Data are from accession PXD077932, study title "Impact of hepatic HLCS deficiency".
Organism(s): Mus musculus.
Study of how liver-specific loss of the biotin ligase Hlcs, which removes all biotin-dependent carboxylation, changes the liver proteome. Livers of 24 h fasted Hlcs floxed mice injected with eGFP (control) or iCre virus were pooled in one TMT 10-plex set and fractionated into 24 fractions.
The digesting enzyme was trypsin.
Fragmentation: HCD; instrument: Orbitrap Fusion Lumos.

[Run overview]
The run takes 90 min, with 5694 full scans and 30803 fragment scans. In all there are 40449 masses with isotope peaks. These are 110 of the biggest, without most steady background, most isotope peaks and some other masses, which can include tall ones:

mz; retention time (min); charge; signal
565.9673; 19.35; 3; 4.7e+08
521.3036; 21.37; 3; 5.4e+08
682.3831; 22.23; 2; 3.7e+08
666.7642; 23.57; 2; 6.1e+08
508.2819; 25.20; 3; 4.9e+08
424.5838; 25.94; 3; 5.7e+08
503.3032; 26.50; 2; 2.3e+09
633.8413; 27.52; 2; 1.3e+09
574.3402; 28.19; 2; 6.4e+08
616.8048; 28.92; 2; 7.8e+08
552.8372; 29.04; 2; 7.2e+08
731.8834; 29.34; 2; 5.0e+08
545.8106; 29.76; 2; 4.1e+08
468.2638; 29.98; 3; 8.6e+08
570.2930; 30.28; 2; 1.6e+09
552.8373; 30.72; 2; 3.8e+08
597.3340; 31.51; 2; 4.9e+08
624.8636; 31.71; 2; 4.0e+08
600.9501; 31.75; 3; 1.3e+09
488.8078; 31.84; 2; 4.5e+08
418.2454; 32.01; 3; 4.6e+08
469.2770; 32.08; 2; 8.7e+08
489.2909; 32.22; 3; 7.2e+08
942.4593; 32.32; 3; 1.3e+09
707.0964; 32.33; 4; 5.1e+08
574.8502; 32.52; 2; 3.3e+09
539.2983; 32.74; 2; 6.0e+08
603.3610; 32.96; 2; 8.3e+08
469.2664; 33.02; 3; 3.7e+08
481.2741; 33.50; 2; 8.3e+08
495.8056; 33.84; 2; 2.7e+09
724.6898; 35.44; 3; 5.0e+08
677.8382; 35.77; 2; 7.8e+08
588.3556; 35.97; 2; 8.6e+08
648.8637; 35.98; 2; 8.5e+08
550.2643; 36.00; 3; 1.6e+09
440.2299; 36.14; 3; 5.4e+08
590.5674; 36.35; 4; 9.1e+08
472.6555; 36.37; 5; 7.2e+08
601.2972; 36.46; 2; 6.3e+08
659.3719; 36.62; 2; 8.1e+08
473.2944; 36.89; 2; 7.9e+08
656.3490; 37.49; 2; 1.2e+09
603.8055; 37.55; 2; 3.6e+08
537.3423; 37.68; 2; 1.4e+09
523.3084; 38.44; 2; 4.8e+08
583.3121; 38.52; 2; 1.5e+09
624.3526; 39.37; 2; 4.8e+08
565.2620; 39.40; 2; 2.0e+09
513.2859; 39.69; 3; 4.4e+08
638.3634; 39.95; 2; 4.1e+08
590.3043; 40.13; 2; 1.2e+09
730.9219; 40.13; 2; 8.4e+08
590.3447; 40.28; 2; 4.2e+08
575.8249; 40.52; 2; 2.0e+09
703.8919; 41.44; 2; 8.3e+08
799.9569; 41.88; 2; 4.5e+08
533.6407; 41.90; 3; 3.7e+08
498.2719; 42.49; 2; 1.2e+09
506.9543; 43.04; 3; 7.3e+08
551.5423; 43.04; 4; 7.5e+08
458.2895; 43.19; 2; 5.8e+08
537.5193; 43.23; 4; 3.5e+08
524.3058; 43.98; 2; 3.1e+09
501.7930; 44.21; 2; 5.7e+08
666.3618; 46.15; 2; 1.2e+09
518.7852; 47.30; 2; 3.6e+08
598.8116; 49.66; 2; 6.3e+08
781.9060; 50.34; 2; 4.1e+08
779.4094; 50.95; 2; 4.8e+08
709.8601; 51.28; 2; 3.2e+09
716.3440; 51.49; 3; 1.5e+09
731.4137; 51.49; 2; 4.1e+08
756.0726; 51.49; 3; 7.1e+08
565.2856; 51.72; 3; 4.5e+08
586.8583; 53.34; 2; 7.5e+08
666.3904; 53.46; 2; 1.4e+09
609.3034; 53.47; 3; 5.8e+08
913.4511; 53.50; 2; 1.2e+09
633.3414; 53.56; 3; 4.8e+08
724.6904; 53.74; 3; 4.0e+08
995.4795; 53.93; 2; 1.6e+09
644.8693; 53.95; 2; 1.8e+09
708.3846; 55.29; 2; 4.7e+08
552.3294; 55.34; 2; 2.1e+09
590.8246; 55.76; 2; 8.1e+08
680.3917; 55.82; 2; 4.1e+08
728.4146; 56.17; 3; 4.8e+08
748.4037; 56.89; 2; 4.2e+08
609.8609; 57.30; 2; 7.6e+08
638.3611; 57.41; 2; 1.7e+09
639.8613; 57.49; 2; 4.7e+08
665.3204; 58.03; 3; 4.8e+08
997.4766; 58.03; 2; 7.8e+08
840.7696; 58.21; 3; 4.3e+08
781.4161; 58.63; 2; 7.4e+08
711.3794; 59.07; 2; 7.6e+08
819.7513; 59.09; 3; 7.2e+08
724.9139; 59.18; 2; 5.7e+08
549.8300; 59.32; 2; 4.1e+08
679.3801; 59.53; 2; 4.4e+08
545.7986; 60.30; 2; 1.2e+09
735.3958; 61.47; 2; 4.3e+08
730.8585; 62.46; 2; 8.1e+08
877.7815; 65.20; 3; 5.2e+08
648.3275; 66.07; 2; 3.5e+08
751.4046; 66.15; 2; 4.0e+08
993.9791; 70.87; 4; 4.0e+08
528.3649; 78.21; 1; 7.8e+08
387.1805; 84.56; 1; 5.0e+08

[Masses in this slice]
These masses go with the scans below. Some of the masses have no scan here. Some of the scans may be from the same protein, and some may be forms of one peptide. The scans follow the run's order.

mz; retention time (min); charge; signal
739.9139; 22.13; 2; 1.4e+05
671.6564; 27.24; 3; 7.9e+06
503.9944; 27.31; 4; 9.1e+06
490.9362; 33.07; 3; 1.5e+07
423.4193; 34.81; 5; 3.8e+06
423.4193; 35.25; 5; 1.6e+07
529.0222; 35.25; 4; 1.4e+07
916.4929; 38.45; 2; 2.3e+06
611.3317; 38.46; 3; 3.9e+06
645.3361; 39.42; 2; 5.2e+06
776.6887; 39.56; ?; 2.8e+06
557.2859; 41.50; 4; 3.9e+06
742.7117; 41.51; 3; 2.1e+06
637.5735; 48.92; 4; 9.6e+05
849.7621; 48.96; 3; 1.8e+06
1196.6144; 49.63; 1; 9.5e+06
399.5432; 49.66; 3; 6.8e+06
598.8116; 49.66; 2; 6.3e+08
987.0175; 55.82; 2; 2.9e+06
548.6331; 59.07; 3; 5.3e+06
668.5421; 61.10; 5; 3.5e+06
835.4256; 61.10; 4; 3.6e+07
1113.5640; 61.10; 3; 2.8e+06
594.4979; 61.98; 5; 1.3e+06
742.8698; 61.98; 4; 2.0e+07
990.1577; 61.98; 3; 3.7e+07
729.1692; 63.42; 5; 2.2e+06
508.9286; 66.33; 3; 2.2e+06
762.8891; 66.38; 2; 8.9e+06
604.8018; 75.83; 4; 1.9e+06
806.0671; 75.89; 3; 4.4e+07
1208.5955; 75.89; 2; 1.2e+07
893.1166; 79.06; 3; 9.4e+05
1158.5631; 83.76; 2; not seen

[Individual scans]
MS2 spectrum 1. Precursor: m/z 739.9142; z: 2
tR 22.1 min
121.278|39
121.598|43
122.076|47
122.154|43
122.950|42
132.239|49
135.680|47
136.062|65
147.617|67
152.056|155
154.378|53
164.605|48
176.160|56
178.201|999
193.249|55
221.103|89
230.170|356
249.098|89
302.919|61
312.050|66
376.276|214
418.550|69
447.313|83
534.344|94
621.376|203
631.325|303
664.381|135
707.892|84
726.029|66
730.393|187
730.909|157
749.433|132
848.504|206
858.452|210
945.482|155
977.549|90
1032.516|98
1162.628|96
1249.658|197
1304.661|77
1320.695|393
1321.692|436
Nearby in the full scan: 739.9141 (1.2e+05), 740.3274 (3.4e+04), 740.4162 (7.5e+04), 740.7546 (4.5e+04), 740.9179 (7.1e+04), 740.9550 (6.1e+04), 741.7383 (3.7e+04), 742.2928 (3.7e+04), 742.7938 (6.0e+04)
Annotated peaks: 376.28 = y1+, 447.31 = y2+, 534.34 = y3+, 621.38 = y4+, 749.43 = y5+, 848.50 = y6+, 977.55 = y7+, 1162.63 = y9+, 631.33 = b4+, 730.39 = b5+, 858.45 = b6+, 945.48 = b7+, 1032.52 = b8+, 730.91 = prec-H2O++, 230.17 = intact tag
Top candidate: (tmt)-SGQEVQSSAK(tmt)
Est. probability: 99%

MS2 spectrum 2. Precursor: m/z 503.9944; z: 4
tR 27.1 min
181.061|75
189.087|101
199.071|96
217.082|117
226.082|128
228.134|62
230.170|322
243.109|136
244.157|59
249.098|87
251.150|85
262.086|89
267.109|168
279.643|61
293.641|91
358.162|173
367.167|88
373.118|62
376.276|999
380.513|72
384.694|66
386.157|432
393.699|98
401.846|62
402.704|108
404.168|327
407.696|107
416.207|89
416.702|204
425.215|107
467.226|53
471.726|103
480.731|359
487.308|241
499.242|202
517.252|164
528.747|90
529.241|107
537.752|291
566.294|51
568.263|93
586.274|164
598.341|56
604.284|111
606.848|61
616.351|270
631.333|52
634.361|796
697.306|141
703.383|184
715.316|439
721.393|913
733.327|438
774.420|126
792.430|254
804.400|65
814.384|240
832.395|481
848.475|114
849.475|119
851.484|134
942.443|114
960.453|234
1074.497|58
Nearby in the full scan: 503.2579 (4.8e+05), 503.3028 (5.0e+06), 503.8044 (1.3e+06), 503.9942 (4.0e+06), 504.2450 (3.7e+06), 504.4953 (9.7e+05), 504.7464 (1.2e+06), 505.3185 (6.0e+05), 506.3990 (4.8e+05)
Annotated peaks: 376.28 = y1+, 634.36 = y3+, 721.39 = y4+, 792.43 = y5+, 267.11 = b2+, 404.17 = b3+, 517.25 = b4+, 604.28 = b5+, 733.33 = b6+, 367.17 = b6++, 832.40 = b7+, 416.70 = b7++, 960.45 = b8+, 480.73 = b8++, 1074.50 = b9+, 537.75 = b9++, 487.31 = y2-H2O+, 244.16 = y2-H2O++, 616.35 = y3-H2O+, 703.38 = y4-H2O+, 774.42 = y5-H2O+, 249.10 = b2-H2O+, 386.16 = b3-H2O+, 499.24 = b4-H2O+, 586.27 = b5-H2O+, 293.64 = b5-H2O++, 715.32 = b6-H2O+, 358.16 = b6-H2O++, 814.38 = b7-H2O+, 407.70 = b7-H2O++, 471.73 = b8-H2O++, 528.75 = b9-H2O++, 529.24 = b9-NH3++, 804.40 = a7+, 189.09 = int SE-CO, 199.07 = int SE-H2O, 217.08 = int SE, 228.13 = int VQ, 243.11 = int QN, 251.15 = int HL, 262.09 = int NM(ox), 467.23 = int HLSE, 230.17 = intact tag
Top candidate: EHHLSEVQNM(ox)ASEEK(tmt)
Est. probability: 99%

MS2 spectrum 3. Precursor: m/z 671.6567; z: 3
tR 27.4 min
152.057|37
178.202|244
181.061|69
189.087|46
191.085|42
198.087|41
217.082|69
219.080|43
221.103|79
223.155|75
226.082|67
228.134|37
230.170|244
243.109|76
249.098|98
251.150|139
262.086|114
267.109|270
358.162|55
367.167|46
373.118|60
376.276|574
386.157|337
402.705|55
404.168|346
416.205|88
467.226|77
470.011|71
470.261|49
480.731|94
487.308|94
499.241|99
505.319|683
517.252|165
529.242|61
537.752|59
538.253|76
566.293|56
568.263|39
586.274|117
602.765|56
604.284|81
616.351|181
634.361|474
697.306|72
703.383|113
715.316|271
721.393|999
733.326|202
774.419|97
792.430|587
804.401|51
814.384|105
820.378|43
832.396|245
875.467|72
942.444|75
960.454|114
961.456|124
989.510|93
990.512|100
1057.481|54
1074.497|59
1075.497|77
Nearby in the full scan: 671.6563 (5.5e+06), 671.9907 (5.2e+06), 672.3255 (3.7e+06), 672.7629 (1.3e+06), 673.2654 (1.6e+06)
The same neutral mass as scan 2, at another charge and at about the same time. Shared peaks include that scan's b8+, b8++, b9+, b9++, y1+, y3+, y4+ and y5+.
Annotated peaks: 376.28 = y1+, 505.32 = y2+, 634.36 = y3+, 721.39 = y4+, 792.43 = y5+, 267.11 = b2+, 404.17 = b3+, 517.25 = b4+, 604.28 = b5+, 733.33 = b6+, 367.17 = b6++, 832.40 = b7+, 960.45 = b8+, 480.73 = b8++, 1074.50 = b9+, 537.75 = b9++, 487.31 = y2-H2O+, 616.35 = y3-H2O+, 703.38 = y4-H2O+, 774.42 = y5-H2O+, 875.47 = y6-CH4SO+, 989.51 = y7-CH4SO+, 249.10 = b2-H2O+, 386.16 = b3-H2O+, 499.24 = b4-H2O+, 586.27 = b5-H2O+, 715.32 = b6-H2O+, 358.16 = b6-H2O++, 814.38 = b7-H2O+, 529.24 = b9-NH3++, 804.40 = a7+, 189.09 = int SE-CO, 191.09 = int M(ox)A-CO, 217.08 = int SE, 219.08 = int M(ox)A, 223.16 = int HL-CO, 228.13 = int VQ, 243.11 = int QN, 251.15 = int HL, 262.09 = int NM(ox), 467.23 = int HLSE, 230.17 = intact tag, 538.25 = b9++ 13C, 961.46 = b8+ 13C, 990.51 = y7-CH4SO+ 13C, 1075.50 = b9+ 13C
Top candidate: EHHLSEVQNM(ox)ASEEK(tmt)
Est. probability: 99%

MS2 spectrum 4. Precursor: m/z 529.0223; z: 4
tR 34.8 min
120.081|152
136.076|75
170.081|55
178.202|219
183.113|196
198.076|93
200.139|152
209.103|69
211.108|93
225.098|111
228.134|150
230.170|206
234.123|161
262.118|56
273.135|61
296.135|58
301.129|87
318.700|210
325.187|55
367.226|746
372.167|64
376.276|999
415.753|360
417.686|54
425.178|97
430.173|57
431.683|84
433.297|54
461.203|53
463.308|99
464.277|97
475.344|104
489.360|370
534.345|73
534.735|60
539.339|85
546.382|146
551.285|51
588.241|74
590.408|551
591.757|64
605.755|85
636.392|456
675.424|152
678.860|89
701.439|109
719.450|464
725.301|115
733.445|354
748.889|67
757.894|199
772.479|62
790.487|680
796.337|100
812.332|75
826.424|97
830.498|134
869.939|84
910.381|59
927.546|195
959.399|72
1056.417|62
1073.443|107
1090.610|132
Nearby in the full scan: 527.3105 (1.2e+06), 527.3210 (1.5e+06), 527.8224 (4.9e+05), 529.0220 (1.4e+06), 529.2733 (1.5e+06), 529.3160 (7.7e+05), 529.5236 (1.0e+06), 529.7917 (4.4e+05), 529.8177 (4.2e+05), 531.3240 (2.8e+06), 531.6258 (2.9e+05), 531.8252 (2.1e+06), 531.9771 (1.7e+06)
Annotated peaks: 376.28 = y1+, 489.36 = y2+, 590.41 = y3+, 719.45 = y4+, 790.49 = y5+, 927.55 = y6+, 464.28 = y6++, 1090.61 = y7+, 678.86 = y9++, 757.89 = y11++, 826.42 = y12++, 551.29 = y12+++, 869.94 = y13++, 228.13 = b2+, 701.44 = y4-H2O+, 772.48 = y5-H2O+, 748.89 = y11-H2O++, 211.11 = b2-NH3+, 200.14 = a2+, 209.10 = int HA, 225.10 = int SH, 234.12 = int NF-CO, 262.12 = int NF, 273.14 = int YH-CO, 296.14 = int HGT, 301.13 = int YH, 372.17 = int FSH, 425.18 = int GTHE, 430.17 = int HEY, 120.08 = immonium F, 136.08 = immonium Y, 230.17 = intact tag
Top candidate: LNFSHGTHEYHAETIK(tmt)
Est. probability: 99%

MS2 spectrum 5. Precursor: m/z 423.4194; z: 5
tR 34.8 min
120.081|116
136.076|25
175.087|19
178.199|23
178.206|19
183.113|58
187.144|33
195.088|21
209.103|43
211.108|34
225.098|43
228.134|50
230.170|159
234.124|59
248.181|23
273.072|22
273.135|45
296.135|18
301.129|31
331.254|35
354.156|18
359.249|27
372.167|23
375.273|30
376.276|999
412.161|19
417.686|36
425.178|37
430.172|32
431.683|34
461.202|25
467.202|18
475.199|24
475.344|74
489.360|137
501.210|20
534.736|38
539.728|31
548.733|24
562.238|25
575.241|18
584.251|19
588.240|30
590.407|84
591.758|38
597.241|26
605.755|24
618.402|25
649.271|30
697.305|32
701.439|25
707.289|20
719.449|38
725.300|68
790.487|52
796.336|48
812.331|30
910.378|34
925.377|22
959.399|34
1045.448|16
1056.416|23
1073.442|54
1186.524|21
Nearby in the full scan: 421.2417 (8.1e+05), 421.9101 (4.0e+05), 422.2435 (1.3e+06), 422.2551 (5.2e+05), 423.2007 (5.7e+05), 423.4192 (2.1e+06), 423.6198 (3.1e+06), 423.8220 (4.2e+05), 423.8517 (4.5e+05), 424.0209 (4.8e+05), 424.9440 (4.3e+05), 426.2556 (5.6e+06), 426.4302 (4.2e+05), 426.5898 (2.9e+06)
Same neutral mass as scan 4, in a different charge state and at about the same time. Shared peaks include that scan's b2+, y1+, y2+, y3+, y4+ and y5+.
Annotated peaks: 376.28 = y1+, 489.36 = y2+, 590.41 = y3+, 719.45 = y4+, 790.49 = y5+, 228.13 = b2+, 1186.52 = b10+, 359.25 = y1-NH3+, 701.44 = y4-H2O+, 211.11 = b2-NH3+, 195.09 = int HG, 209.10 = int HA, 225.10 = int SH, 273.14 = int YH-CO, 296.14 = int HGT, 301.13 = int YH, 354.16 = int FSH-H2O, 372.17 = int FSH, 412.16 = int HEY-H2O, 425.18 = int GTHE, 430.17 = int HEY, 501.21 = int EYHA, 120.08 = immonium F, 136.08 = immonium Y, 230.17 = intact tag
Top candidate: LNFSHGTHEYHAETIK(tmt)
Est. probability: 90%

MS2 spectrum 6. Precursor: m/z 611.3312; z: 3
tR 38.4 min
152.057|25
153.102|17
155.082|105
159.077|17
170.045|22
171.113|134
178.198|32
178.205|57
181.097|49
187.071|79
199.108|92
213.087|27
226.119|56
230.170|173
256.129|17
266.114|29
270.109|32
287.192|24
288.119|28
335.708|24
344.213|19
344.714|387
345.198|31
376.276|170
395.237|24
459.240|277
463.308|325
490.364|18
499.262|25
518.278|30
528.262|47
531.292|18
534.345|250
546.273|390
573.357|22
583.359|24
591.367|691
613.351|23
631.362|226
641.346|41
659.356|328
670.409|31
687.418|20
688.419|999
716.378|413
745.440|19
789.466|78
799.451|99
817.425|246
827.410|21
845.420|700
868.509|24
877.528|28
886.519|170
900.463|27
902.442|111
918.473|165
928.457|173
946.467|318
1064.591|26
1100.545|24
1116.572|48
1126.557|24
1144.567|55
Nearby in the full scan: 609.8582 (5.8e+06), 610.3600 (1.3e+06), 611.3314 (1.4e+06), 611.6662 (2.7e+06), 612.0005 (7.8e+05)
Annotated peaks: 376.28 = y1+, 463.31 = y2+, 534.35 = y3+, 591.37 = y4+, 688.42 = y5+, 344.71 = y5++, 789.47 = y6+, 395.24 = y6++, 886.52 = y7+, 287.19 = b1+, 344.21 = b2+, 459.24 = b3+, 546.27 = b4+, 659.36 = b5+, 716.38 = b6+, 845.42 = b7+, 946.47 = b8+, 1144.57 = b10+, 573.36 = y4-H2O+, 670.41 = y5-H2O+, 335.71 = y5-H2O++, 868.51 = y7-H2O+, 528.26 = b4-H2O+, 641.35 = b5-H2O+, 827.41 = b7-H2O+, 928.46 = b8-H2O+, 1126.56 = b10-H2O+, 518.28 = a4+, 631.36 = a5+, 817.43 = a7+, 918.47 = a8+, 1116.57 = a10+, 155.08 = int PG, 159.08 = int AS, 171.11 = int IG, 181.10 = int TP-H2O, 187.07 = int GE, 199.11 = int TP, 226.12 = int PGA, 256.13 = int TPG, 270.11 = int GET-H2O, 288.12 = int GET, 230.17 = intact tag
Top candidate: (tmt)-GGDSIGETPTPGASK(tmt)
Est. probability: 99%

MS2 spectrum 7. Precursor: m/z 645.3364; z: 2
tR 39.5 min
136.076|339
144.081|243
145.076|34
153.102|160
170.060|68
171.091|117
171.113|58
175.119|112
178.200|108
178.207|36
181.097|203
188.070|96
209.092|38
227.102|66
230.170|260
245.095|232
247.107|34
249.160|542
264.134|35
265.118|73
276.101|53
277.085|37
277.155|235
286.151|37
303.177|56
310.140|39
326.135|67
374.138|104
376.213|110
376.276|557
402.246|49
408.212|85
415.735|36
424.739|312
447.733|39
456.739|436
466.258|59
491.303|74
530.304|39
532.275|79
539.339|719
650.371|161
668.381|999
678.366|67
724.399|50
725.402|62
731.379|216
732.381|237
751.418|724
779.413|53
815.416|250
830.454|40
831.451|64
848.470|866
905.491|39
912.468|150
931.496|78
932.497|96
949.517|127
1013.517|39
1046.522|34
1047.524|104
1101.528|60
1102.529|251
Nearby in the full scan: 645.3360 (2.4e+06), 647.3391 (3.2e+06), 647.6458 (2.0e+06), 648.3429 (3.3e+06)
Annotated peaks: 376.28 = y1+, 539.34 = y2+, 668.38 = y3+, 815.42 = y4+, 408.21 = y4++, 912.47 = y5+, 456.74 = y5++, 1013.52 = y6+, 277.16 = b2+, 650.37 = y3-H2O+, 751.42 = y4-CH4SO+, 376.21 = y4-CH4SO++, 848.47 = y5-CH4SO+, 424.74 = y5-CH4SO++, 447.73 = y5-H2O++, 949.52 = y6-CH4SO+, 249.16 = a2+, 245.10 = int PM(ox), 247.11 = int YT-H2O, 265.12 = int YT, 277.09 = int M(ox)E, 374.14 = int PM(ox)E, 136.08 = immonium Y, 230.17 = intact tag
Top candidate: IYTPM(ox)EYK(tmt)
Est. probability: 99%

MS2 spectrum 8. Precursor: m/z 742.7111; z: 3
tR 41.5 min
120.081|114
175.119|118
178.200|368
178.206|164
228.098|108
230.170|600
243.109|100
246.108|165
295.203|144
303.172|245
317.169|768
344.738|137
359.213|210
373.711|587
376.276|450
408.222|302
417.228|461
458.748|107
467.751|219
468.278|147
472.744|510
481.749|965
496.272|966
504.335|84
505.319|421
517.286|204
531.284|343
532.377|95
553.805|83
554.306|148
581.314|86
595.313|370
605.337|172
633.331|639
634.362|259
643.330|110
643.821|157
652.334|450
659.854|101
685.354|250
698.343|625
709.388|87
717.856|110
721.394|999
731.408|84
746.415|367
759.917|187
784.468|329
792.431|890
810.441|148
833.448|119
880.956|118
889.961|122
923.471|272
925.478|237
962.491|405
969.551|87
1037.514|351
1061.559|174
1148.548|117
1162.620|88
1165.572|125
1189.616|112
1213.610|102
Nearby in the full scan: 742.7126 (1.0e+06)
Against scan 2, this peptide measures about 213.16 Da heavier. Recurring here: scan 2's y1+, y3+, y4+ and y5+.
Annotated peaks: 376.28 = y1+, 505.32 = y2+, 634.36 = y3+, 721.39 = y4+, 792.43 = y5+, 923.47 = y6+, 1037.51 = y7+, 1165.57 = y8+, 359.21 = b1+, 496.27 = b2+, 633.33 = b3+, 317.17 = b3++, 746.42 = b4+, 373.71 = b4++, 833.45 = b5+, 417.23 = b5++, 962.49 = b6+, 481.75 = b6++, 1061.56 = b7+, 531.28 = b7++, 1189.62 = b8+, 595.31 = b8++, 652.33 = b9++, 717.86 = b10++, 1148.55 = y8-NH3+, 408.22 = b5-H2O++, 472.74 = b6-H2O++, 643.33 = b9-H2O++, 643.82 = b9-NH3++, 468.28 = a2+, 605.34 = a3+, 243.11 = int QN, 230.17 = intact tag
Top candidate: (tmt)-EHHLSEVQNMASEEK(tmt)
Est. probability: 99%

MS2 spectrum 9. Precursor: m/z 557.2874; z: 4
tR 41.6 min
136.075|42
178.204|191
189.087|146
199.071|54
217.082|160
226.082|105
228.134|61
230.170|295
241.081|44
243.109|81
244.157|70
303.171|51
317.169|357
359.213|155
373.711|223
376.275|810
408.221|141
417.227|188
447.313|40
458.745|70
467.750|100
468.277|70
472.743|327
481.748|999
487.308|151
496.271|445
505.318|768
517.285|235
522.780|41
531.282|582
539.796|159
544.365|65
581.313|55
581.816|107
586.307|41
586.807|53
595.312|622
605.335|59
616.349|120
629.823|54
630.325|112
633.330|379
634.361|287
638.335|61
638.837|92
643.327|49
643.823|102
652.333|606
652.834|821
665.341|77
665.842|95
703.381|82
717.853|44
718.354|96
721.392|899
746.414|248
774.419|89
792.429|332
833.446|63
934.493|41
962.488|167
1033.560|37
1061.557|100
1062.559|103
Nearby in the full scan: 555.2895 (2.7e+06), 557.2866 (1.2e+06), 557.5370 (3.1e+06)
The same neutral mass as scan 8, at another charge and at about the same time. The peaks in common include that scan's b8++, b9++, b10++, y1+, y2+, y3+, y4+ and y5+.
Annotated peaks: 376.28 = y1+, 505.32 = y2+, 634.36 = y3+, 721.39 = y4+, 792.43 = y5+, 359.21 = b1+, 496.27 = b2+, 633.33 = b3+, 317.17 = b3++, 746.41 = b4+, 373.71 = b4++, 833.45 = b5+, 417.23 = b5++, 962.49 = b6+, 481.75 = b6++, 1061.56 = b7+, 531.28 = b7++, 595.31 = b8++, 652.33 = b9++, 717.85 = b10++, 487.31 = y2-H2O+, 244.16 = y2-H2O++, 616.35 = y3-H2O+, 703.38 = y4-H2O+, 774.42 = y5-H2O+, 408.22 = b5-H2O++, 472.74 = b6-H2O++, 586.31 = b8-H2O++, 643.33 = b9-H2O++, 643.82 = b9-NH3++, 468.28 = a2+, 605.34 = a3+, 934.49 = a6+, 1033.56 = a7+, 189.09 = int SE-CO, 199.07 = int SE-H2O, 217.08 = int SE, 228.13 = int VQ, 243.11 = int QN, 230.17 = intact tag, 586.81 = b8-H2O++ 13C, 652.83 = b9++ 13C, 1062.56 = b7+ 13C
Top candidate: (tmt)-EHHLSEVQNMASEEK(tmt)
Est. probability: 99%

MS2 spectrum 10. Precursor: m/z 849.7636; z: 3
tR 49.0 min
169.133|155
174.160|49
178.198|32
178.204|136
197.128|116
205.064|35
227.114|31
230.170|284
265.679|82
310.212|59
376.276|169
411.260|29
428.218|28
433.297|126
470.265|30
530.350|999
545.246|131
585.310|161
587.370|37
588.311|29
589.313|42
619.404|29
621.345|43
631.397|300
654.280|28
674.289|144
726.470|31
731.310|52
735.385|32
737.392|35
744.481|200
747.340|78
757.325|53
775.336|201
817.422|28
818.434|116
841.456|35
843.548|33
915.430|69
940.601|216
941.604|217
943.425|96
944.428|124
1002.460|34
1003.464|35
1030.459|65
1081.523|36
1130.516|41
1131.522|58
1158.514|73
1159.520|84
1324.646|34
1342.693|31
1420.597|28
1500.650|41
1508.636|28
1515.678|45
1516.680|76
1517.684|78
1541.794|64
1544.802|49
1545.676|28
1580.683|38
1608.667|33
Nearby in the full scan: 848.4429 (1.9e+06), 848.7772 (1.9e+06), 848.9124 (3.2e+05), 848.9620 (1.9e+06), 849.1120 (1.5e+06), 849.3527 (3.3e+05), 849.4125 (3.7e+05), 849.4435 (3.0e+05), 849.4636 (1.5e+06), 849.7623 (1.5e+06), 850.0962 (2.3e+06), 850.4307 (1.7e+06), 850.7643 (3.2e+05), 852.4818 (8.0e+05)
Annotated peaks: 376.28 = y1+, 433.30 = y2+, 530.35 = y3+, 265.68 = y3++, 631.40 = y4+, 744.48 = y5+, 843.55 = y6+, 940.60 = y7+, 545.25 = b4+, 674.29 = b5+, 775.34 = b6+, 943.43 = b8+, 1030.46 = b9+, 1158.51 = b10+, 726.47 = y5-H2O+, 227.11 = b2-NH3+, 757.33 = b6-H2O+, 747.34 = a6+, 915.43 = a8+, 1002.46 = a9+, 1130.52 = a10+, 169.13 = int PV-CO, 197.13 = int PV, 205.06 = int M(ox)G, 310.21 = int PVL, 411.26 = int TPVL, 230.17 = intact tag, 941.60 = y7+ 13C, 1003.46 = a9+ 13C, 1159.52 = b10+ 13C
Top candidate: SRWDETPASQM(ox)GGSTPVLTPGK(tmt)
Est. probability: 99%

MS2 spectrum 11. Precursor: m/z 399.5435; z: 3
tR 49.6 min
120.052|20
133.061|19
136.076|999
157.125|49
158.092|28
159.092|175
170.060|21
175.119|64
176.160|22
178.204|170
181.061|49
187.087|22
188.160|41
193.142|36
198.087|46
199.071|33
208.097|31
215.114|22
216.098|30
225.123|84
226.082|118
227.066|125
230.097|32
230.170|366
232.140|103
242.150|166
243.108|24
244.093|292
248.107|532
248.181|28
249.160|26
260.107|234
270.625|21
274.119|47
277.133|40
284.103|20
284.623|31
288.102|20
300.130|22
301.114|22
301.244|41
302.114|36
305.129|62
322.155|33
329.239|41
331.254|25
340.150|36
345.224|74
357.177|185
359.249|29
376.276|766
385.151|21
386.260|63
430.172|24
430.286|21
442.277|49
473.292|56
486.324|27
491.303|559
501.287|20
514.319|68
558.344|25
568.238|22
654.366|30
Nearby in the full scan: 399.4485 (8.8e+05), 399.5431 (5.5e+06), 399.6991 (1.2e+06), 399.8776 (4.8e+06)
Annotated peaks: 376.28 = y1+, 491.30 = y2+, 654.37 = y3+, 242.15 = b2+, 357.18 = b3+, 359.25 = y1-NH3+, 473.29 = y2-H2O+, 225.12 = b2-NH3+, 340.15 = b3-NH3+, 216.10 = int QD-CO, 244.09 = int QD, 274.12 = int DW-CO, 302.11 = int DW, 430.17 = int QDW, 136.08 = immonium Y, 159.09 = immonium W, 230.17 = intact tag
Top candidate: IQDWYDK(tmt)
Est. probability: 95%

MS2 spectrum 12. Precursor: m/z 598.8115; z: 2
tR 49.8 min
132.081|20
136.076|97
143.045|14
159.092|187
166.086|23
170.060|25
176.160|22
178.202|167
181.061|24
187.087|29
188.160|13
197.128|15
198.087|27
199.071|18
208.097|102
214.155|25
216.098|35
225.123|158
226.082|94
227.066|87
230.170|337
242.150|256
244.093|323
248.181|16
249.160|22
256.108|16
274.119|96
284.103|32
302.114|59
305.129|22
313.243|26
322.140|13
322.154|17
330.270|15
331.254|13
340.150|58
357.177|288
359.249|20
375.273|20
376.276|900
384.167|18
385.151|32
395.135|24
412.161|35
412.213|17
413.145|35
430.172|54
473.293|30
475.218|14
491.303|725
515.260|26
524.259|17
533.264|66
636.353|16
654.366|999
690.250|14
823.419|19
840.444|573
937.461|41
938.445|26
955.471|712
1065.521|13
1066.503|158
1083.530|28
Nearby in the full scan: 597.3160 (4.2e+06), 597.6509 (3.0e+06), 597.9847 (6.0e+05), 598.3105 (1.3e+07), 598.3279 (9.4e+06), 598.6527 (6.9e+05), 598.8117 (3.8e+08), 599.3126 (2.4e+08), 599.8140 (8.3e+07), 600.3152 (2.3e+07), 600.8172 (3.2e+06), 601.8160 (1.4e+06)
The same neutral mass as scan 11, in a different charge state and at about the same time. Recurring here: scan 11's b2+, b3+, y1+, y2+ and y3+.
Annotated peaks: 376.28 = y1+, 491.30 = y2+, 654.37 = y3+, 840.44 = y4+, 955.47 = y5+, 1083.53 = y6+, 242.15 = b2+, 357.18 = b3+, 359.25 = y1-NH3+, 473.29 = y2-H2O+, 636.35 = y3-H2O+, 823.42 = y4-NH3+, 412.21 = y4-NH3++, 937.46 = y5-H2O+, 938.45 = y5-NH3+, 1065.52 = y6-H2O+, 1066.50 = y6-NH3+, 533.26 = y6-H2O++, 225.12 = b2-NH3+, 340.15 = b3-NH3+, 214.16 = a2+, 216.10 = int QD-CO, 244.09 = int QD, 274.12 = int DW-CO, 302.11 = int DW, 430.17 = int QDW, 136.08 = immonium Y, 159.09 = immonium W, 230.17 = intact tag
Top candidate: IQDWYDK(tmt)
Est. probability: 99%

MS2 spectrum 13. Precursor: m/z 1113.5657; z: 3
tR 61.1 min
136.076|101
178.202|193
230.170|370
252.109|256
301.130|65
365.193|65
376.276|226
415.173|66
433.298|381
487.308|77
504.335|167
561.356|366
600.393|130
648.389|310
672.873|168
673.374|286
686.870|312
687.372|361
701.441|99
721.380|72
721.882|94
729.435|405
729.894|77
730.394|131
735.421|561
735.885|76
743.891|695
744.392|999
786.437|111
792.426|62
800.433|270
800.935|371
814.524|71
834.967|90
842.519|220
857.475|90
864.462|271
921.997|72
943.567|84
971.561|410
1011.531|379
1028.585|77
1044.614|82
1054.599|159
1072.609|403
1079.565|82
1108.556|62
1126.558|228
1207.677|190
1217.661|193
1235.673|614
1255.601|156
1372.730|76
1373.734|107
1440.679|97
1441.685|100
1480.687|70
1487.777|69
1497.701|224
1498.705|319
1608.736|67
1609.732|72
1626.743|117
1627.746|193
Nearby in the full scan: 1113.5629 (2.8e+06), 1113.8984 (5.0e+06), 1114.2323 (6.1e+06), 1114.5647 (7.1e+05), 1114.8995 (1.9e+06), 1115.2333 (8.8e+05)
Annotated peaks: 376.28 = y1+, 433.30 = y2+, 504.34 = y3+, 561.36 = y4+, 648.39 = y5+, 735.42 = y6+, 864.46 = y7+, 1011.53 = y8+, 1126.56 = y9+, 1255.60 = y10+, 1440.68 = y12+, 1497.70 = y13+, 1626.74 = y14+, 600.39 = b3+, 729.44 = b4+, 842.52 = b5+, 971.56 = b6+, 1072.61 = b7+, 1235.67 = b8+, 1372.73 = b9+, 686.87 = b9++, 743.89 = b10++, 800.43 = b11++, 487.31 = y3-NH3+, 1108.56 = y9-H2O+, 1480.69 = y13-NH3+, 1608.74 = y14-H2O+, 1609.73 = y14-NH3+, 1054.60 = b7-H2O+, 1217.66 = b8-H2O+, 701.44 = a4+, 814.52 = a5+, 943.57 = a6+, 1044.61 = a7+, 1207.68 = a8+, 252.11 = int HN, 301.13 = int YH, 365.19 = int HNL, 415.17 = int YHN, 136.08 = immonium Y, 230.17 = intact tag, 687.37 = b9++ 13C, 744.39 = b10++ 13C, 800.94 = b11++ 13C, 1373.73 = b9+ 13C, 1441.69 = y12+ 13C, 1498.71 = y13+ 13C, 1627.75 = y14+ 13C
Top candidate: LEK(tmt)EIETYHNLLEGGQEDFESSGAGK(tmt)
Est. probability: 99%

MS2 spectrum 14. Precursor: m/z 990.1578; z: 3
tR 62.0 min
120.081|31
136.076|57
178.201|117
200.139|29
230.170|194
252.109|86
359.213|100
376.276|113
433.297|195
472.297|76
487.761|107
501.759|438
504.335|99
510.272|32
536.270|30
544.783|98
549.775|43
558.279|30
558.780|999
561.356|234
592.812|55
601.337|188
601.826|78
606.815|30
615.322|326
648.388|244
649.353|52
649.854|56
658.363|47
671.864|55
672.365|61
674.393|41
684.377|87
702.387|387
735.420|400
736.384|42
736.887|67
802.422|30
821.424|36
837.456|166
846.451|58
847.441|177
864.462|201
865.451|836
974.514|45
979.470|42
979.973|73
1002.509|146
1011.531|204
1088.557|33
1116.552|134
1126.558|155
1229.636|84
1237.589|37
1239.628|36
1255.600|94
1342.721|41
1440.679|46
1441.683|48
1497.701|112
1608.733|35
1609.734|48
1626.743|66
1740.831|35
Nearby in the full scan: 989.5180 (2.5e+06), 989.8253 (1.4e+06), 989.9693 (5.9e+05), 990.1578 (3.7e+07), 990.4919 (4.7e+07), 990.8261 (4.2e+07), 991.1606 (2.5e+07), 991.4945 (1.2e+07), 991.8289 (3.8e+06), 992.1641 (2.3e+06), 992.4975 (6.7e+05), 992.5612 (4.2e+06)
Against scan 13, the neutral mass is about 370.22 Da lighter. The peaks in common include scan 13's y6+, y7+, y8+, y9+, y10+, y12+, y13+ and y14+. Shifted by that mass: scan 13's b4+ to 359.21 (b1+ here), b5+ to 472.30 (b2+ here), b6+ to 601.34 (b3+ here), b7+ to 702.39 (b4+ here), b8+ to 865.45 (b5+ here).
Annotated peaks: 376.28 = y1+, 433.30 = y2+, 504.34 = y3+, 561.36 = y4+, 648.39 = y5+, 735.42 = y6+, 864.46 = y7+, 1011.53 = y8+, 1126.56 = y9+, 1255.60 = y10+, 1440.68 = y12+, 1497.70 = y13+, 1626.74 = y14+, 359.21 = b1+, 472.30 = b2+, 601.34 = b3+, 702.39 = b4+, 865.45 = b5+, 1002.51 = b6+, 501.76 = b6++, 1116.55 = b7+, 558.78 = b7++, 1229.64 = b8+, 615.32 = b8++, 1342.72 = b9+, 671.86 = b9++, 736.38 = b10++, 979.47 = b15++, 846.45 = y7-H2O+, 1237.59 = y10-H2O+, 1608.73 = y14-H2O+, 684.38 = b4-H2O+, 847.44 = b5-H2O+, 549.78 = b7-H2O++, 606.82 = b8-NH3++, 674.39 = a4+, 837.46 = a5+, 974.51 = a6+, 1088.56 = a7+, 252.11 = int HN, 120.08 = immonium F, 136.08 = immonium Y, 230.17 = intact tag, 672.37 = b9++ 13C, 736.89 = b10++ 13C, 979.97 = b15++ 13C, 1441.68 = y12+ 13C, 1609.73 = y14-H2O+ 13C
Top candidate: (tmt)-EIETYHNLLEGGQEDFESSGAGK(tmt)
Est. probability: 99%

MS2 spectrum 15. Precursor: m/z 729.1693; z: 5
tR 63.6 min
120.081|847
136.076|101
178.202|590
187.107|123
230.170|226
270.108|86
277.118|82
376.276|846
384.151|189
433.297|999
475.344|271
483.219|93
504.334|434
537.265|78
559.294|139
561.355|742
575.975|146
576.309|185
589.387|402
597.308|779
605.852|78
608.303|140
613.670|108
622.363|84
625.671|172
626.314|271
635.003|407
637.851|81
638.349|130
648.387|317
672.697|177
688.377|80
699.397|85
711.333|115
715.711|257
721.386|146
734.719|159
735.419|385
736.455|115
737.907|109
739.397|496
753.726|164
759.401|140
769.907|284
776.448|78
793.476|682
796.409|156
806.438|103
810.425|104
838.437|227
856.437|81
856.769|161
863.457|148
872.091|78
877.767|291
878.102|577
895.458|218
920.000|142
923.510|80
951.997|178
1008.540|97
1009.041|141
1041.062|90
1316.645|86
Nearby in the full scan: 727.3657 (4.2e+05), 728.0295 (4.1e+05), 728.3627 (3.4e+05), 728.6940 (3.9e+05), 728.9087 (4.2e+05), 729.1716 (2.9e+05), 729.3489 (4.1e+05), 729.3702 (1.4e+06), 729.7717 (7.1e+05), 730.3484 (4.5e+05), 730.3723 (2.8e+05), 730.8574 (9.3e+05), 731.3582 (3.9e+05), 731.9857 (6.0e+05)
Against scan 13, this peptide measures about 303.13 Da heavier. Recurring here: scan 13's y1+, y2+, y3+, y4+, y5+ and y6+. Moved by the same mass, divided by the ion's charge: scan 13's b9++ to 838.44 (b11++ here), b10++ to 895.46 (b12++ here), b11++ to 952.00 (b13++ here).
Annotated peaks: 376.28 = y1+, 433.30 = y2+, 504.33 = y3+, 561.36 = y4+, 648.39 = y5+, 735.42 = y6+, 637.85 = b8++, 688.38 = b9++, 769.91 = b10++, 838.44 = b11++, 559.29 = b11+++, 895.46 = b12++, 597.31 = b12+++, 952.00 = b13++, 635.00 = b13+++, 1008.54 = b14++, 672.70 = b14+++, 715.71 = b15+++, 734.72 = b16+++, 753.73 = b17+++, 796.41 = b18+++, 877.77 = b20+++, 277.12 = int FE, 120.08 = immonium F, 136.08 = immonium Y, 230.17 = intact tag, 878.10 = b20+++ 13C, 1009.04 = b14++ 13C
Top candidate: M(ox)RLEK(tmt)EIETYHNLLEGGQEDFESSGAGK(tmt)
Est. probability: 99%

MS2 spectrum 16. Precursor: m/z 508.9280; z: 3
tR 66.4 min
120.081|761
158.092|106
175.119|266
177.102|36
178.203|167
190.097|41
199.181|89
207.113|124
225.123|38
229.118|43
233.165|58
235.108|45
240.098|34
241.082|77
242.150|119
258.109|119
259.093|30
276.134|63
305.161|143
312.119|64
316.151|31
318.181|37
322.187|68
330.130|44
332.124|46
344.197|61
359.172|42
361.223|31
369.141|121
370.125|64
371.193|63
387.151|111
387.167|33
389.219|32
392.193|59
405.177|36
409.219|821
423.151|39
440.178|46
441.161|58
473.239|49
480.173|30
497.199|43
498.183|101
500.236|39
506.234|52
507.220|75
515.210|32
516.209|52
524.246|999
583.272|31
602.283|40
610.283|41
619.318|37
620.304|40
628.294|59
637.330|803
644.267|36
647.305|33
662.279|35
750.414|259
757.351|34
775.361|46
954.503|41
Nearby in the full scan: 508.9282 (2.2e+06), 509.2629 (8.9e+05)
Annotated peaks: 175.12 = y1+, 322.19 = y2+, 409.22 = y3+, 524.25 = y4+, 637.33 = y5+, 750.41 = y6+, 954.50 = y8+, 242.15 = b2+, 371.19 = b3+, 500.24 = b4+, 628.29 = b6+, 775.36 = b7+, 158.09 = y1-NH3+, 305.16 = y2-NH3+, 392.19 = y3-NH3+, 506.23 = y4-H2O+, 507.22 = y4-NH3+, 619.32 = y5-H2O+, 620.30 = y5-NH3+, 225.12 = b2-NH3+, 610.28 = b6-H2O+, 757.35 = b7-H2O+, 207.11 = int SF-CO, 229.12 = int ID, 235.11 = int SF, 240.10 = int QE-H2O, 241.08 = int EE-H2O, 258.11 = int QE, 259.09 = int EE, 276.13 = int AGF, 312.12 = int EEA-H2O, 316.15 = int IDS, 318.18 = int GFL, 330.13 = int EEA, 369.14 = int QEE-H2O, 387.15 = int QEE, 389.22 = int AGFL, 405.18 = int EAGF, 120.08 = immonium F
Top candidate: IQEEAGFLIDSFR
Est. probability: 99%

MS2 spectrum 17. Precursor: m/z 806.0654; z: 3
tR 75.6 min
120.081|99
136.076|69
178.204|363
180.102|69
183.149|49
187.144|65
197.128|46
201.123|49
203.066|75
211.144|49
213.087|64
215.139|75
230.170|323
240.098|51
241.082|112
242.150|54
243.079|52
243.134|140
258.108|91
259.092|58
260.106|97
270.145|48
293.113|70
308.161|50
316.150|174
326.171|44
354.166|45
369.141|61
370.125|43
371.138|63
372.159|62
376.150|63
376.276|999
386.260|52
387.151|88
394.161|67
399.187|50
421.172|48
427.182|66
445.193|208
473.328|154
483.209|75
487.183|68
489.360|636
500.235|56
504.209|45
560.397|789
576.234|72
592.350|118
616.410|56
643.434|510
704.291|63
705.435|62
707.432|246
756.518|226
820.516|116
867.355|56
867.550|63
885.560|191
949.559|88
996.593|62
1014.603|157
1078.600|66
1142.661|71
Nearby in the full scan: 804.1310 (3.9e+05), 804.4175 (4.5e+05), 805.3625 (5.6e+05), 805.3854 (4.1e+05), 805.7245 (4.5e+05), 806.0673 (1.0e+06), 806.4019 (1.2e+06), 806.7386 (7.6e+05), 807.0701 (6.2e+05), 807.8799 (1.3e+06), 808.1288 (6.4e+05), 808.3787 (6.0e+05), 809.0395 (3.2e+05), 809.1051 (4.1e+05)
Annotated peaks: 376.28 = y1+, 489.36 = y2+, 560.40 = y3+, 707.43 = y4+, 820.52 = y5+, 949.56 = y6+, 1078.60 = y7+, 203.07 = b2+, 316.15 = b3+, 445.19 = b4+, 576.23 = b5+, 704.29 = b6+, 867.36 = b7+, 643.43 = y4-CH4SO+, 756.52 = y5-CH4SO+, 885.56 = y6-CH4SO+, 1014.60 = y7-CH4SO+, 1142.66 = y8-CH4SO+, 427.18 = b4-H2O+, 187.14 = int TL-CO, 197.13 = int TL-H2O, 215.14 = int TL, 240.10 = int QE-H2O, 241.08 = int EE-H2O, 242.15 = int LQ, 243.13 = int LE, 258.11 = int QE, 259.09 = int EE, 260.11 = int MQ, 293.11 = int YE, 369.14 = int QEE-H2O, 376.15 = int YET-H2O, 387.15 = int QEE, 394.16 = int YET, 421.17 = int QYE, 500.24 = int LQEE, 136.08 = immonium Y, 230.17 = intact tag
Top candidate: SDLEMQYETLQEELM(ox)ALK(tmt)
Est. probability: 99%

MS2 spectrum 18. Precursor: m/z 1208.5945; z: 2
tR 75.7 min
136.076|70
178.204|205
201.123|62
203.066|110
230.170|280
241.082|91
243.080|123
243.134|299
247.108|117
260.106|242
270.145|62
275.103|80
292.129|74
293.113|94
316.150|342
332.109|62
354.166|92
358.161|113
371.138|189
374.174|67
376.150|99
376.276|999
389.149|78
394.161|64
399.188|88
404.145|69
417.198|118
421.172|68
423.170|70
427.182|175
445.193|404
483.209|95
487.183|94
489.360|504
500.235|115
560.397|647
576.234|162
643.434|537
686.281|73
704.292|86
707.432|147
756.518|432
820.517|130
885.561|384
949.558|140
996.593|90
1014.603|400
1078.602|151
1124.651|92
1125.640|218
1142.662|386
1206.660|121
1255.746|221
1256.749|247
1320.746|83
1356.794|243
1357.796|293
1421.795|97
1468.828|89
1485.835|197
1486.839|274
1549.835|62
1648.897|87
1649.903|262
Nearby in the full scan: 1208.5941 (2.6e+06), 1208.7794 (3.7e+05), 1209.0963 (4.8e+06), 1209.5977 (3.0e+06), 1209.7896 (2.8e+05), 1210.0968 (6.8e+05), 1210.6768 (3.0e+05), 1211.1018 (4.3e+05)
The same neutral mass as scan 17, in a different charge state and at about the same time. The peaks in common include scan 17's b6+, y1+, y2+, y3+, y4+, y5+, y6+ and y7+.
Annotated peaks: 376.28 = y1+, 489.36 = y2+, 560.40 = y3+, 707.43 = y4+, 820.52 = y5+, 949.56 = y6+, 1078.60 = y7+, 1206.66 = y8+, 1549.84 = y11+, 203.07 = b2+, 316.15 = b3+, 445.19 = b4+, 576.23 = b5+, 704.29 = b6+, 643.43 = y4-CH4SO+, 756.52 = y5-CH4SO+, 885.56 = y6-CH4SO+, 1014.60 = y7-CH4SO+, 1142.66 = y8-CH4SO+, 1255.75 = y9-CH4SO+, 1356.79 = y10-CH4SO+, 1485.84 = y11-CH4SO+, 1648.90 = y12-CH4SO+, 427.18 = b4-H2O+, 686.28 = b6-H2O+, 417.20 = a4+, 358.16 = int DLE, 371.14 = int EMQ-H2O, 374.17 = int LEM, 376.15 = int YET-H2O, 389.15 = int EMQ, 394.16 = int YET, 421.17 = int QYE, 423.17 = int MQY, 500.24 = int LQEE, 136.08 = immonium Y, 230.17 = intact tag, 1256.75 = y9-CH4SO+ 13C, 1357.80 = y10-CH4SO+ 13C, 1486.84 = y11-CH4SO+ 13C
Top candidate: SDLEMQYETLQEELM(ox)ALK(tmt)
Est. probability: 99%

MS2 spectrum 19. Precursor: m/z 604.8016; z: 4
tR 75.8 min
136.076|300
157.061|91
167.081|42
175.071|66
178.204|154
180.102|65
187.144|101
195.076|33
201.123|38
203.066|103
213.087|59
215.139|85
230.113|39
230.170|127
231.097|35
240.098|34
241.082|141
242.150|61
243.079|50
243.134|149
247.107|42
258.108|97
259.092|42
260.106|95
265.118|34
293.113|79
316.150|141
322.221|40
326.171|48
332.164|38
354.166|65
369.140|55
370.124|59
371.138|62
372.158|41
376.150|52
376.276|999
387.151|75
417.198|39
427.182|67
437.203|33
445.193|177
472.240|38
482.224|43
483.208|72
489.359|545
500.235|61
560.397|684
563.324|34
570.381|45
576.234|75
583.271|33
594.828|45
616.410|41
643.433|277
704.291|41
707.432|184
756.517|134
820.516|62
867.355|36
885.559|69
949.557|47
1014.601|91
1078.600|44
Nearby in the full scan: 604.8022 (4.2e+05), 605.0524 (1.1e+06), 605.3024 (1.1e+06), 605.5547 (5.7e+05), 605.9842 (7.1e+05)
Same neutral mass as scan 18, at another charge and at about the same time. Recurring here: scan 18's b6+, y1+, y2+, y3+, y4+, y5+, y6+ and y7+.
Annotated peaks: 376.28 = y1+, 489.36 = y2+, 560.40 = y3+, 707.43 = y4+, 820.52 = y5+, 949.56 = y6+, 1078.60 = y7+, 203.07 = b2+, 316.15 = b3+, 445.19 = b4+, 576.23 = b5+, 704.29 = b6+, 867.36 = b7+, 643.43 = y4-CH4SO+, 756.52 = y5-CH4SO+, 885.56 = y6-CH4SO+, 1014.60 = y7-CH4SO+, 594.83 = y8-H2O++, 427.18 = b4-H2O+, 175.07 = a2+, 417.20 = a4+, 187.14 = int TL-CO, 213.09 = int ET-H2O, 215.14 = int TL, 230.11 = int QE-CO, 231.10 = int ET, 240.10 = int QE-H2O, 241.08 = int EE-H2O, 242.15 = int LQ, 243.13 = int LE, 258.11 = int QE, 259.09 = int EE, 260.11 = int MQ, 265.12 = int YE-CO, 293.11 = int YE, 332.16 = int LM(ox)A, 369.14 = int QEE-H2O, 387.15 = int QEE, 472.24 = int ETLQ, 500.24 = int LQEE, 136.08 = immonium Y, 230.17 = intact tag
Top candidate: SDLEMQYETLQEELM(ox)ALK(tmt)
Est. probability: 99%

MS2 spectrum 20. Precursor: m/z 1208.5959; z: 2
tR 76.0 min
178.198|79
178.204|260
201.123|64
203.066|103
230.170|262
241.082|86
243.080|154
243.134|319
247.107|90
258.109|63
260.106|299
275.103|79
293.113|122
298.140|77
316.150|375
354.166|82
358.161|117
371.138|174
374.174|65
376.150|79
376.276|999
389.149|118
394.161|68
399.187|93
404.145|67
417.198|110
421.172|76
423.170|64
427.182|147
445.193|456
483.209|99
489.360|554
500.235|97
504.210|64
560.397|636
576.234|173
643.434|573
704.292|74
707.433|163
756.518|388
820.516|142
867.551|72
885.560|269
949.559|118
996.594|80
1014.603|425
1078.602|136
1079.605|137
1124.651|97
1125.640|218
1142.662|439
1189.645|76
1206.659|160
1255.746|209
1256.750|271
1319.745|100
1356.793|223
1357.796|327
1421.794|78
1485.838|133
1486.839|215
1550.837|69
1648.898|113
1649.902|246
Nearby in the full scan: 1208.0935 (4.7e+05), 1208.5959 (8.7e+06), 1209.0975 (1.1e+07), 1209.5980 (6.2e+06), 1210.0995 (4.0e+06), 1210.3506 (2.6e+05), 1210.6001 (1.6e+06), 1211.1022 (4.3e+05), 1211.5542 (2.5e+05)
The same neutral mass as scan 19, at another charge and at about the same time. The peaks in common include that scan's b6+, y1+, y2+, y3+, y4+, y5+, y6+ and y7+.
Annotated peaks: 376.28 = y1+, 489.36 = y2+, 560.40 = y3+, 707.43 = y4+, 820.52 = y5+, 949.56 = y6+, 1078.60 = y7+, 1206.66 = y8+, 1319.75 = y9+, 203.07 = b2+, 316.15 = b3+, 445.19 = b4+, 576.23 = b5+, 704.29 = b6+, 643.43 = y4-CH4SO+, 756.52 = y5-CH4SO+, 885.56 = y6-CH4SO+, 1014.60 = y7-CH4SO+, 1142.66 = y8-CH4SO+, 1255.75 = y9-CH4SO+, 1356.79 = y10-CH4SO+, 1485.84 = y11-CH4SO+, 1648.90 = y12-CH4SO+, 298.14 = b3-H2O+, 427.18 = b4-H2O+, 417.20 = a4+, 358.16 = int DLE, 371.14 = int EMQ-H2O, 374.17 = int LEM, 376.15 = int YET-H2O, 389.15 = int EMQ, 394.16 = int YET, 421.17 = int QYE, 423.17 = int MQY, 500.24 = int LQEE, 230.17 = intact tag, 1079.61 = y7+ 13C, 1256.75 = y9-CH4SO+ 13C, 1357.80 = y10-CH4SO+ 13C, 1486.84 = y11-CH4SO+ 13C
Top candidate: SDLEMQYETLQEELM(ox)ALK(tmt)
Est. probability: 99%

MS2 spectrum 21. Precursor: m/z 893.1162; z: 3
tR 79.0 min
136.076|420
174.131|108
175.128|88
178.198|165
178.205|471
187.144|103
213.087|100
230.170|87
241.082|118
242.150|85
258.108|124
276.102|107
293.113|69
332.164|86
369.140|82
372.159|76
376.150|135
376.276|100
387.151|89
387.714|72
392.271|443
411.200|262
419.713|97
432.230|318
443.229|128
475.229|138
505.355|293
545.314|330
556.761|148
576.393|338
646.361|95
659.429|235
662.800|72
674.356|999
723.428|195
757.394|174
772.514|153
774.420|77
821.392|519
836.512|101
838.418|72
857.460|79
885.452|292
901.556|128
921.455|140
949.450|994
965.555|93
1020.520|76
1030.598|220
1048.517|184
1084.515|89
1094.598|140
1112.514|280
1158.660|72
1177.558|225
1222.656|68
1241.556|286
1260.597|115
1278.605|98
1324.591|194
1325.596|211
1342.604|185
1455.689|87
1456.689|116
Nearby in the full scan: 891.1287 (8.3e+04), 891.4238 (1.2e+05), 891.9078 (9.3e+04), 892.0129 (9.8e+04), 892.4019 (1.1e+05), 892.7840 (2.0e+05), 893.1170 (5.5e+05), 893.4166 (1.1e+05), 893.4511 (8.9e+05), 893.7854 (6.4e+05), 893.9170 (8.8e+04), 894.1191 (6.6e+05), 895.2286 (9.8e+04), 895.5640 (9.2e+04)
Annotated peaks: 376.28 = y1+, 723.43 = y4+, 836.51 = y5+, 965.56 = y6+, 1094.60 = y7+, 1222.66 = y8+, 432.23 = b2+, 545.31 = b3+, 674.36 = b4+, 821.39 = b5+, 949.45 = b6+, 1112.51 = b7+, 1241.56 = b8+, 1342.60 = b9+, 1455.69 = b10+, 774.42 = y11-H2O++, 757.39 = b5-CH4SO+, 885.45 = b6-CH4SO+, 1048.52 = b7-CH4SO+, 1177.56 = b8-CH4SO+, 1278.61 = b9-CH4SO+, 1324.59 = b9-H2O+, 646.36 = a4+, 921.46 = a6+, 1084.52 = a7+, 242.15 = int LQ, 258.11 = int QE, 276.10 = int M(ox)Q, 293.11 = int YE, 369.14 = int QEE-H2O, 387.15 = int QEE, 136.08 = immonium Y, 230.17 = intact tag, 1325.60 = b9-H2O+ 13C, 1456.69 = b10+ 13C
Top candidate: (tmt)-SDLEM(ox)QYETLQEELM(diox)ALK(tmt)
Est. probability: 85%
Runners-up: anything else - 15%

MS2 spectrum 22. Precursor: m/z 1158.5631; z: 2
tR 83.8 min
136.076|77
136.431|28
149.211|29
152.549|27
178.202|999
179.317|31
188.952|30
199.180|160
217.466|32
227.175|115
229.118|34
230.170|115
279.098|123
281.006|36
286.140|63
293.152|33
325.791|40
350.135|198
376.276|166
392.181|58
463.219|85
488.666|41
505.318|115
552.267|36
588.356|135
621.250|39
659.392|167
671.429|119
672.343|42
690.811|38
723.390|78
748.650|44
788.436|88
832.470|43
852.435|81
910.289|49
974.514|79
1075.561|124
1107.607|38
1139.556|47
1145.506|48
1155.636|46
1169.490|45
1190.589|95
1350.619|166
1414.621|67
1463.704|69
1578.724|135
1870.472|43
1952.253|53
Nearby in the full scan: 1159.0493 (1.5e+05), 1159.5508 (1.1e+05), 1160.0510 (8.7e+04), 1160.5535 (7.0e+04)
Annotated peaks: no ion series assigned
Top candidate: not identified

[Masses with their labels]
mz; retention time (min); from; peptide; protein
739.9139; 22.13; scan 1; (tmt)-SGQEVQSSAK(tmt); KRT9 of Homo sapiens (or a close relative), a contaminant
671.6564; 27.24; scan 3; EHHLSEVQNM(ox)ASEEK(tmt); Idh3b
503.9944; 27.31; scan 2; EHHLSEVQNM(ox)ASEEK(tmt); Idh3b
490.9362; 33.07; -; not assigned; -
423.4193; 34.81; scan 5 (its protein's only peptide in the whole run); LNFSHGTHEYHAETIK(tmt); Pkm (rests on one peptide)
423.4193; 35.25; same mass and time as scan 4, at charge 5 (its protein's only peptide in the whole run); LNFSHGTHEYHAETIK(tmt); Pkm (rests on one peptide)
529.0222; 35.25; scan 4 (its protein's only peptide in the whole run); LNFSHGTHEYHAETIK(tmt); Pkm (rests on one peptide)
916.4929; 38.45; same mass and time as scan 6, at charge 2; (tmt)-GGDSIGETPTPGASK(tmt); Sf3b1
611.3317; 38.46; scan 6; (tmt)-GGDSIGETPTPGASK(tmt); Sf3b1
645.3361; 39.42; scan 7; IYTPM(ox)EYK(tmt); Idh3b
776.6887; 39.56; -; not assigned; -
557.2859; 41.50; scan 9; (tmt)-EHHLSEVQNMASEEK(tmt); Idh3b
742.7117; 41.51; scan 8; (tmt)-EHHLSEVQNMASEEK(tmt); Idh3b
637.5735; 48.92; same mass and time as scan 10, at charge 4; SRWDETPASQM(ox)GGSTPVLTPGK(tmt); Sf3b1
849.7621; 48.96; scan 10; SRWDETPASQM(ox)GGSTPVLTPGK(tmt); Sf3b1
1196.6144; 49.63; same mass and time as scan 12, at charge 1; IQDWYDK(tmt); KRT9 of Homo sapiens (or a close relative), a contaminant
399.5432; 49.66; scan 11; IQDWYDK(tmt); KRT9 of Homo sapiens (or a close relative), a contaminant
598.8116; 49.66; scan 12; IQDWYDK(tmt); KRT9 of Homo sapiens (or a close relative), a contaminant
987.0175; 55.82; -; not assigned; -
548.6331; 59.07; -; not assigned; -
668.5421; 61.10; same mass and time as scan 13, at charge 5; LEK(tmt)EIETYHNLLEGGQEDFESSGAGK(tmt); KRT9 of Homo sapiens (or a close relative), a contaminant
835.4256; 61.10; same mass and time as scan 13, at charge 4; LEK(tmt)EIETYHNLLEGGQEDFESSGAGK(tmt); KRT9 of Homo sapiens (or a close relative), a contaminant
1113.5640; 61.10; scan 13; LEK(tmt)EIETYHNLLEGGQEDFESSGAGK(tmt); KRT9 of Homo sapiens (or a close relative), a contaminant
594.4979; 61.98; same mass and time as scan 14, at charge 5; (tmt)-EIETYHNLLEGGQEDFESSGAGK(tmt); KRT9 of Homo sapiens (or a close relative), a contaminant
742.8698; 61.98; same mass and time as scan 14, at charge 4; (tmt)-EIETYHNLLEGGQEDFESSGAGK(tmt); KRT9 of Homo sapiens (or a close relative), a contaminant
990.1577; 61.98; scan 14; (tmt)-EIETYHNLLEGGQEDFESSGAGK(tmt); KRT9 of Homo sapiens (or a close relative), a contaminant
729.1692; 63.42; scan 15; M(ox)RLEK(tmt)EIETYHNLLEGGQEDFESSGAGK(tmt); KRT9 of Homo sapiens (or a close relative), a contaminant
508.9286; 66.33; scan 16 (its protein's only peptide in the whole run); IQEEAGFLIDSFR; Cyp2a4 (or a close relative) (rests on one peptide)
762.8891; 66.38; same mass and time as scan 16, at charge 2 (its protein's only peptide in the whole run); IQEEAGFLIDSFR; Cyp2a4 (or a close relative) (rests on one peptide)
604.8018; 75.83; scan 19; SDLEMQYETLQEELM(ox)ALK(tmt); KRT9 of Homo sapiens (or a close relative), a contaminant
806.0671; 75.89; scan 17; SDLEMQYETLQEELM(ox)ALK(tmt); KRT9 of Homo sapiens (or a close relative), a contaminant
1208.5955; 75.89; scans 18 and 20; SDLEMQYETLQEELM(ox)ALK(tmt); KRT9 of Homo sapiens (or a close relative), a contaminant
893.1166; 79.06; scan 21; (tmt)-SDLEM(ox)QYETLQEELM(diox)ALK(tmt); KRT9 of Homo sapiens (or a close relative), a contaminant
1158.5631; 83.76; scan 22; not assigned; -

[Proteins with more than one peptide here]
- Scans 1, 11, 12, 13, 14, 15, 17, 18, 19, 20 and 21: 6 peptides of Keratin, type I cytoskeletal 9 (KRT9, P35527, Homo sapiens), a common contaminant. These scans cover residues 185-191, 272-289, 359-368 and 445-472 of its 623 residues.
- Scans 2, 3, 7, 8 and 9: 2 peptides of Isocitrate dehydrogenase [NAD] subunit, mitochondrial (Idh3b, Q91VA7). These scans cover residues 81-95 and 114-121 of its 384 residues.
- Scans 6 and 10: 2 peptides of Splicing factor 3B subunit 1 (Sf3b1, Q99NB9). These scans cover residues 319-333 and 336-357 of its 1304 residues.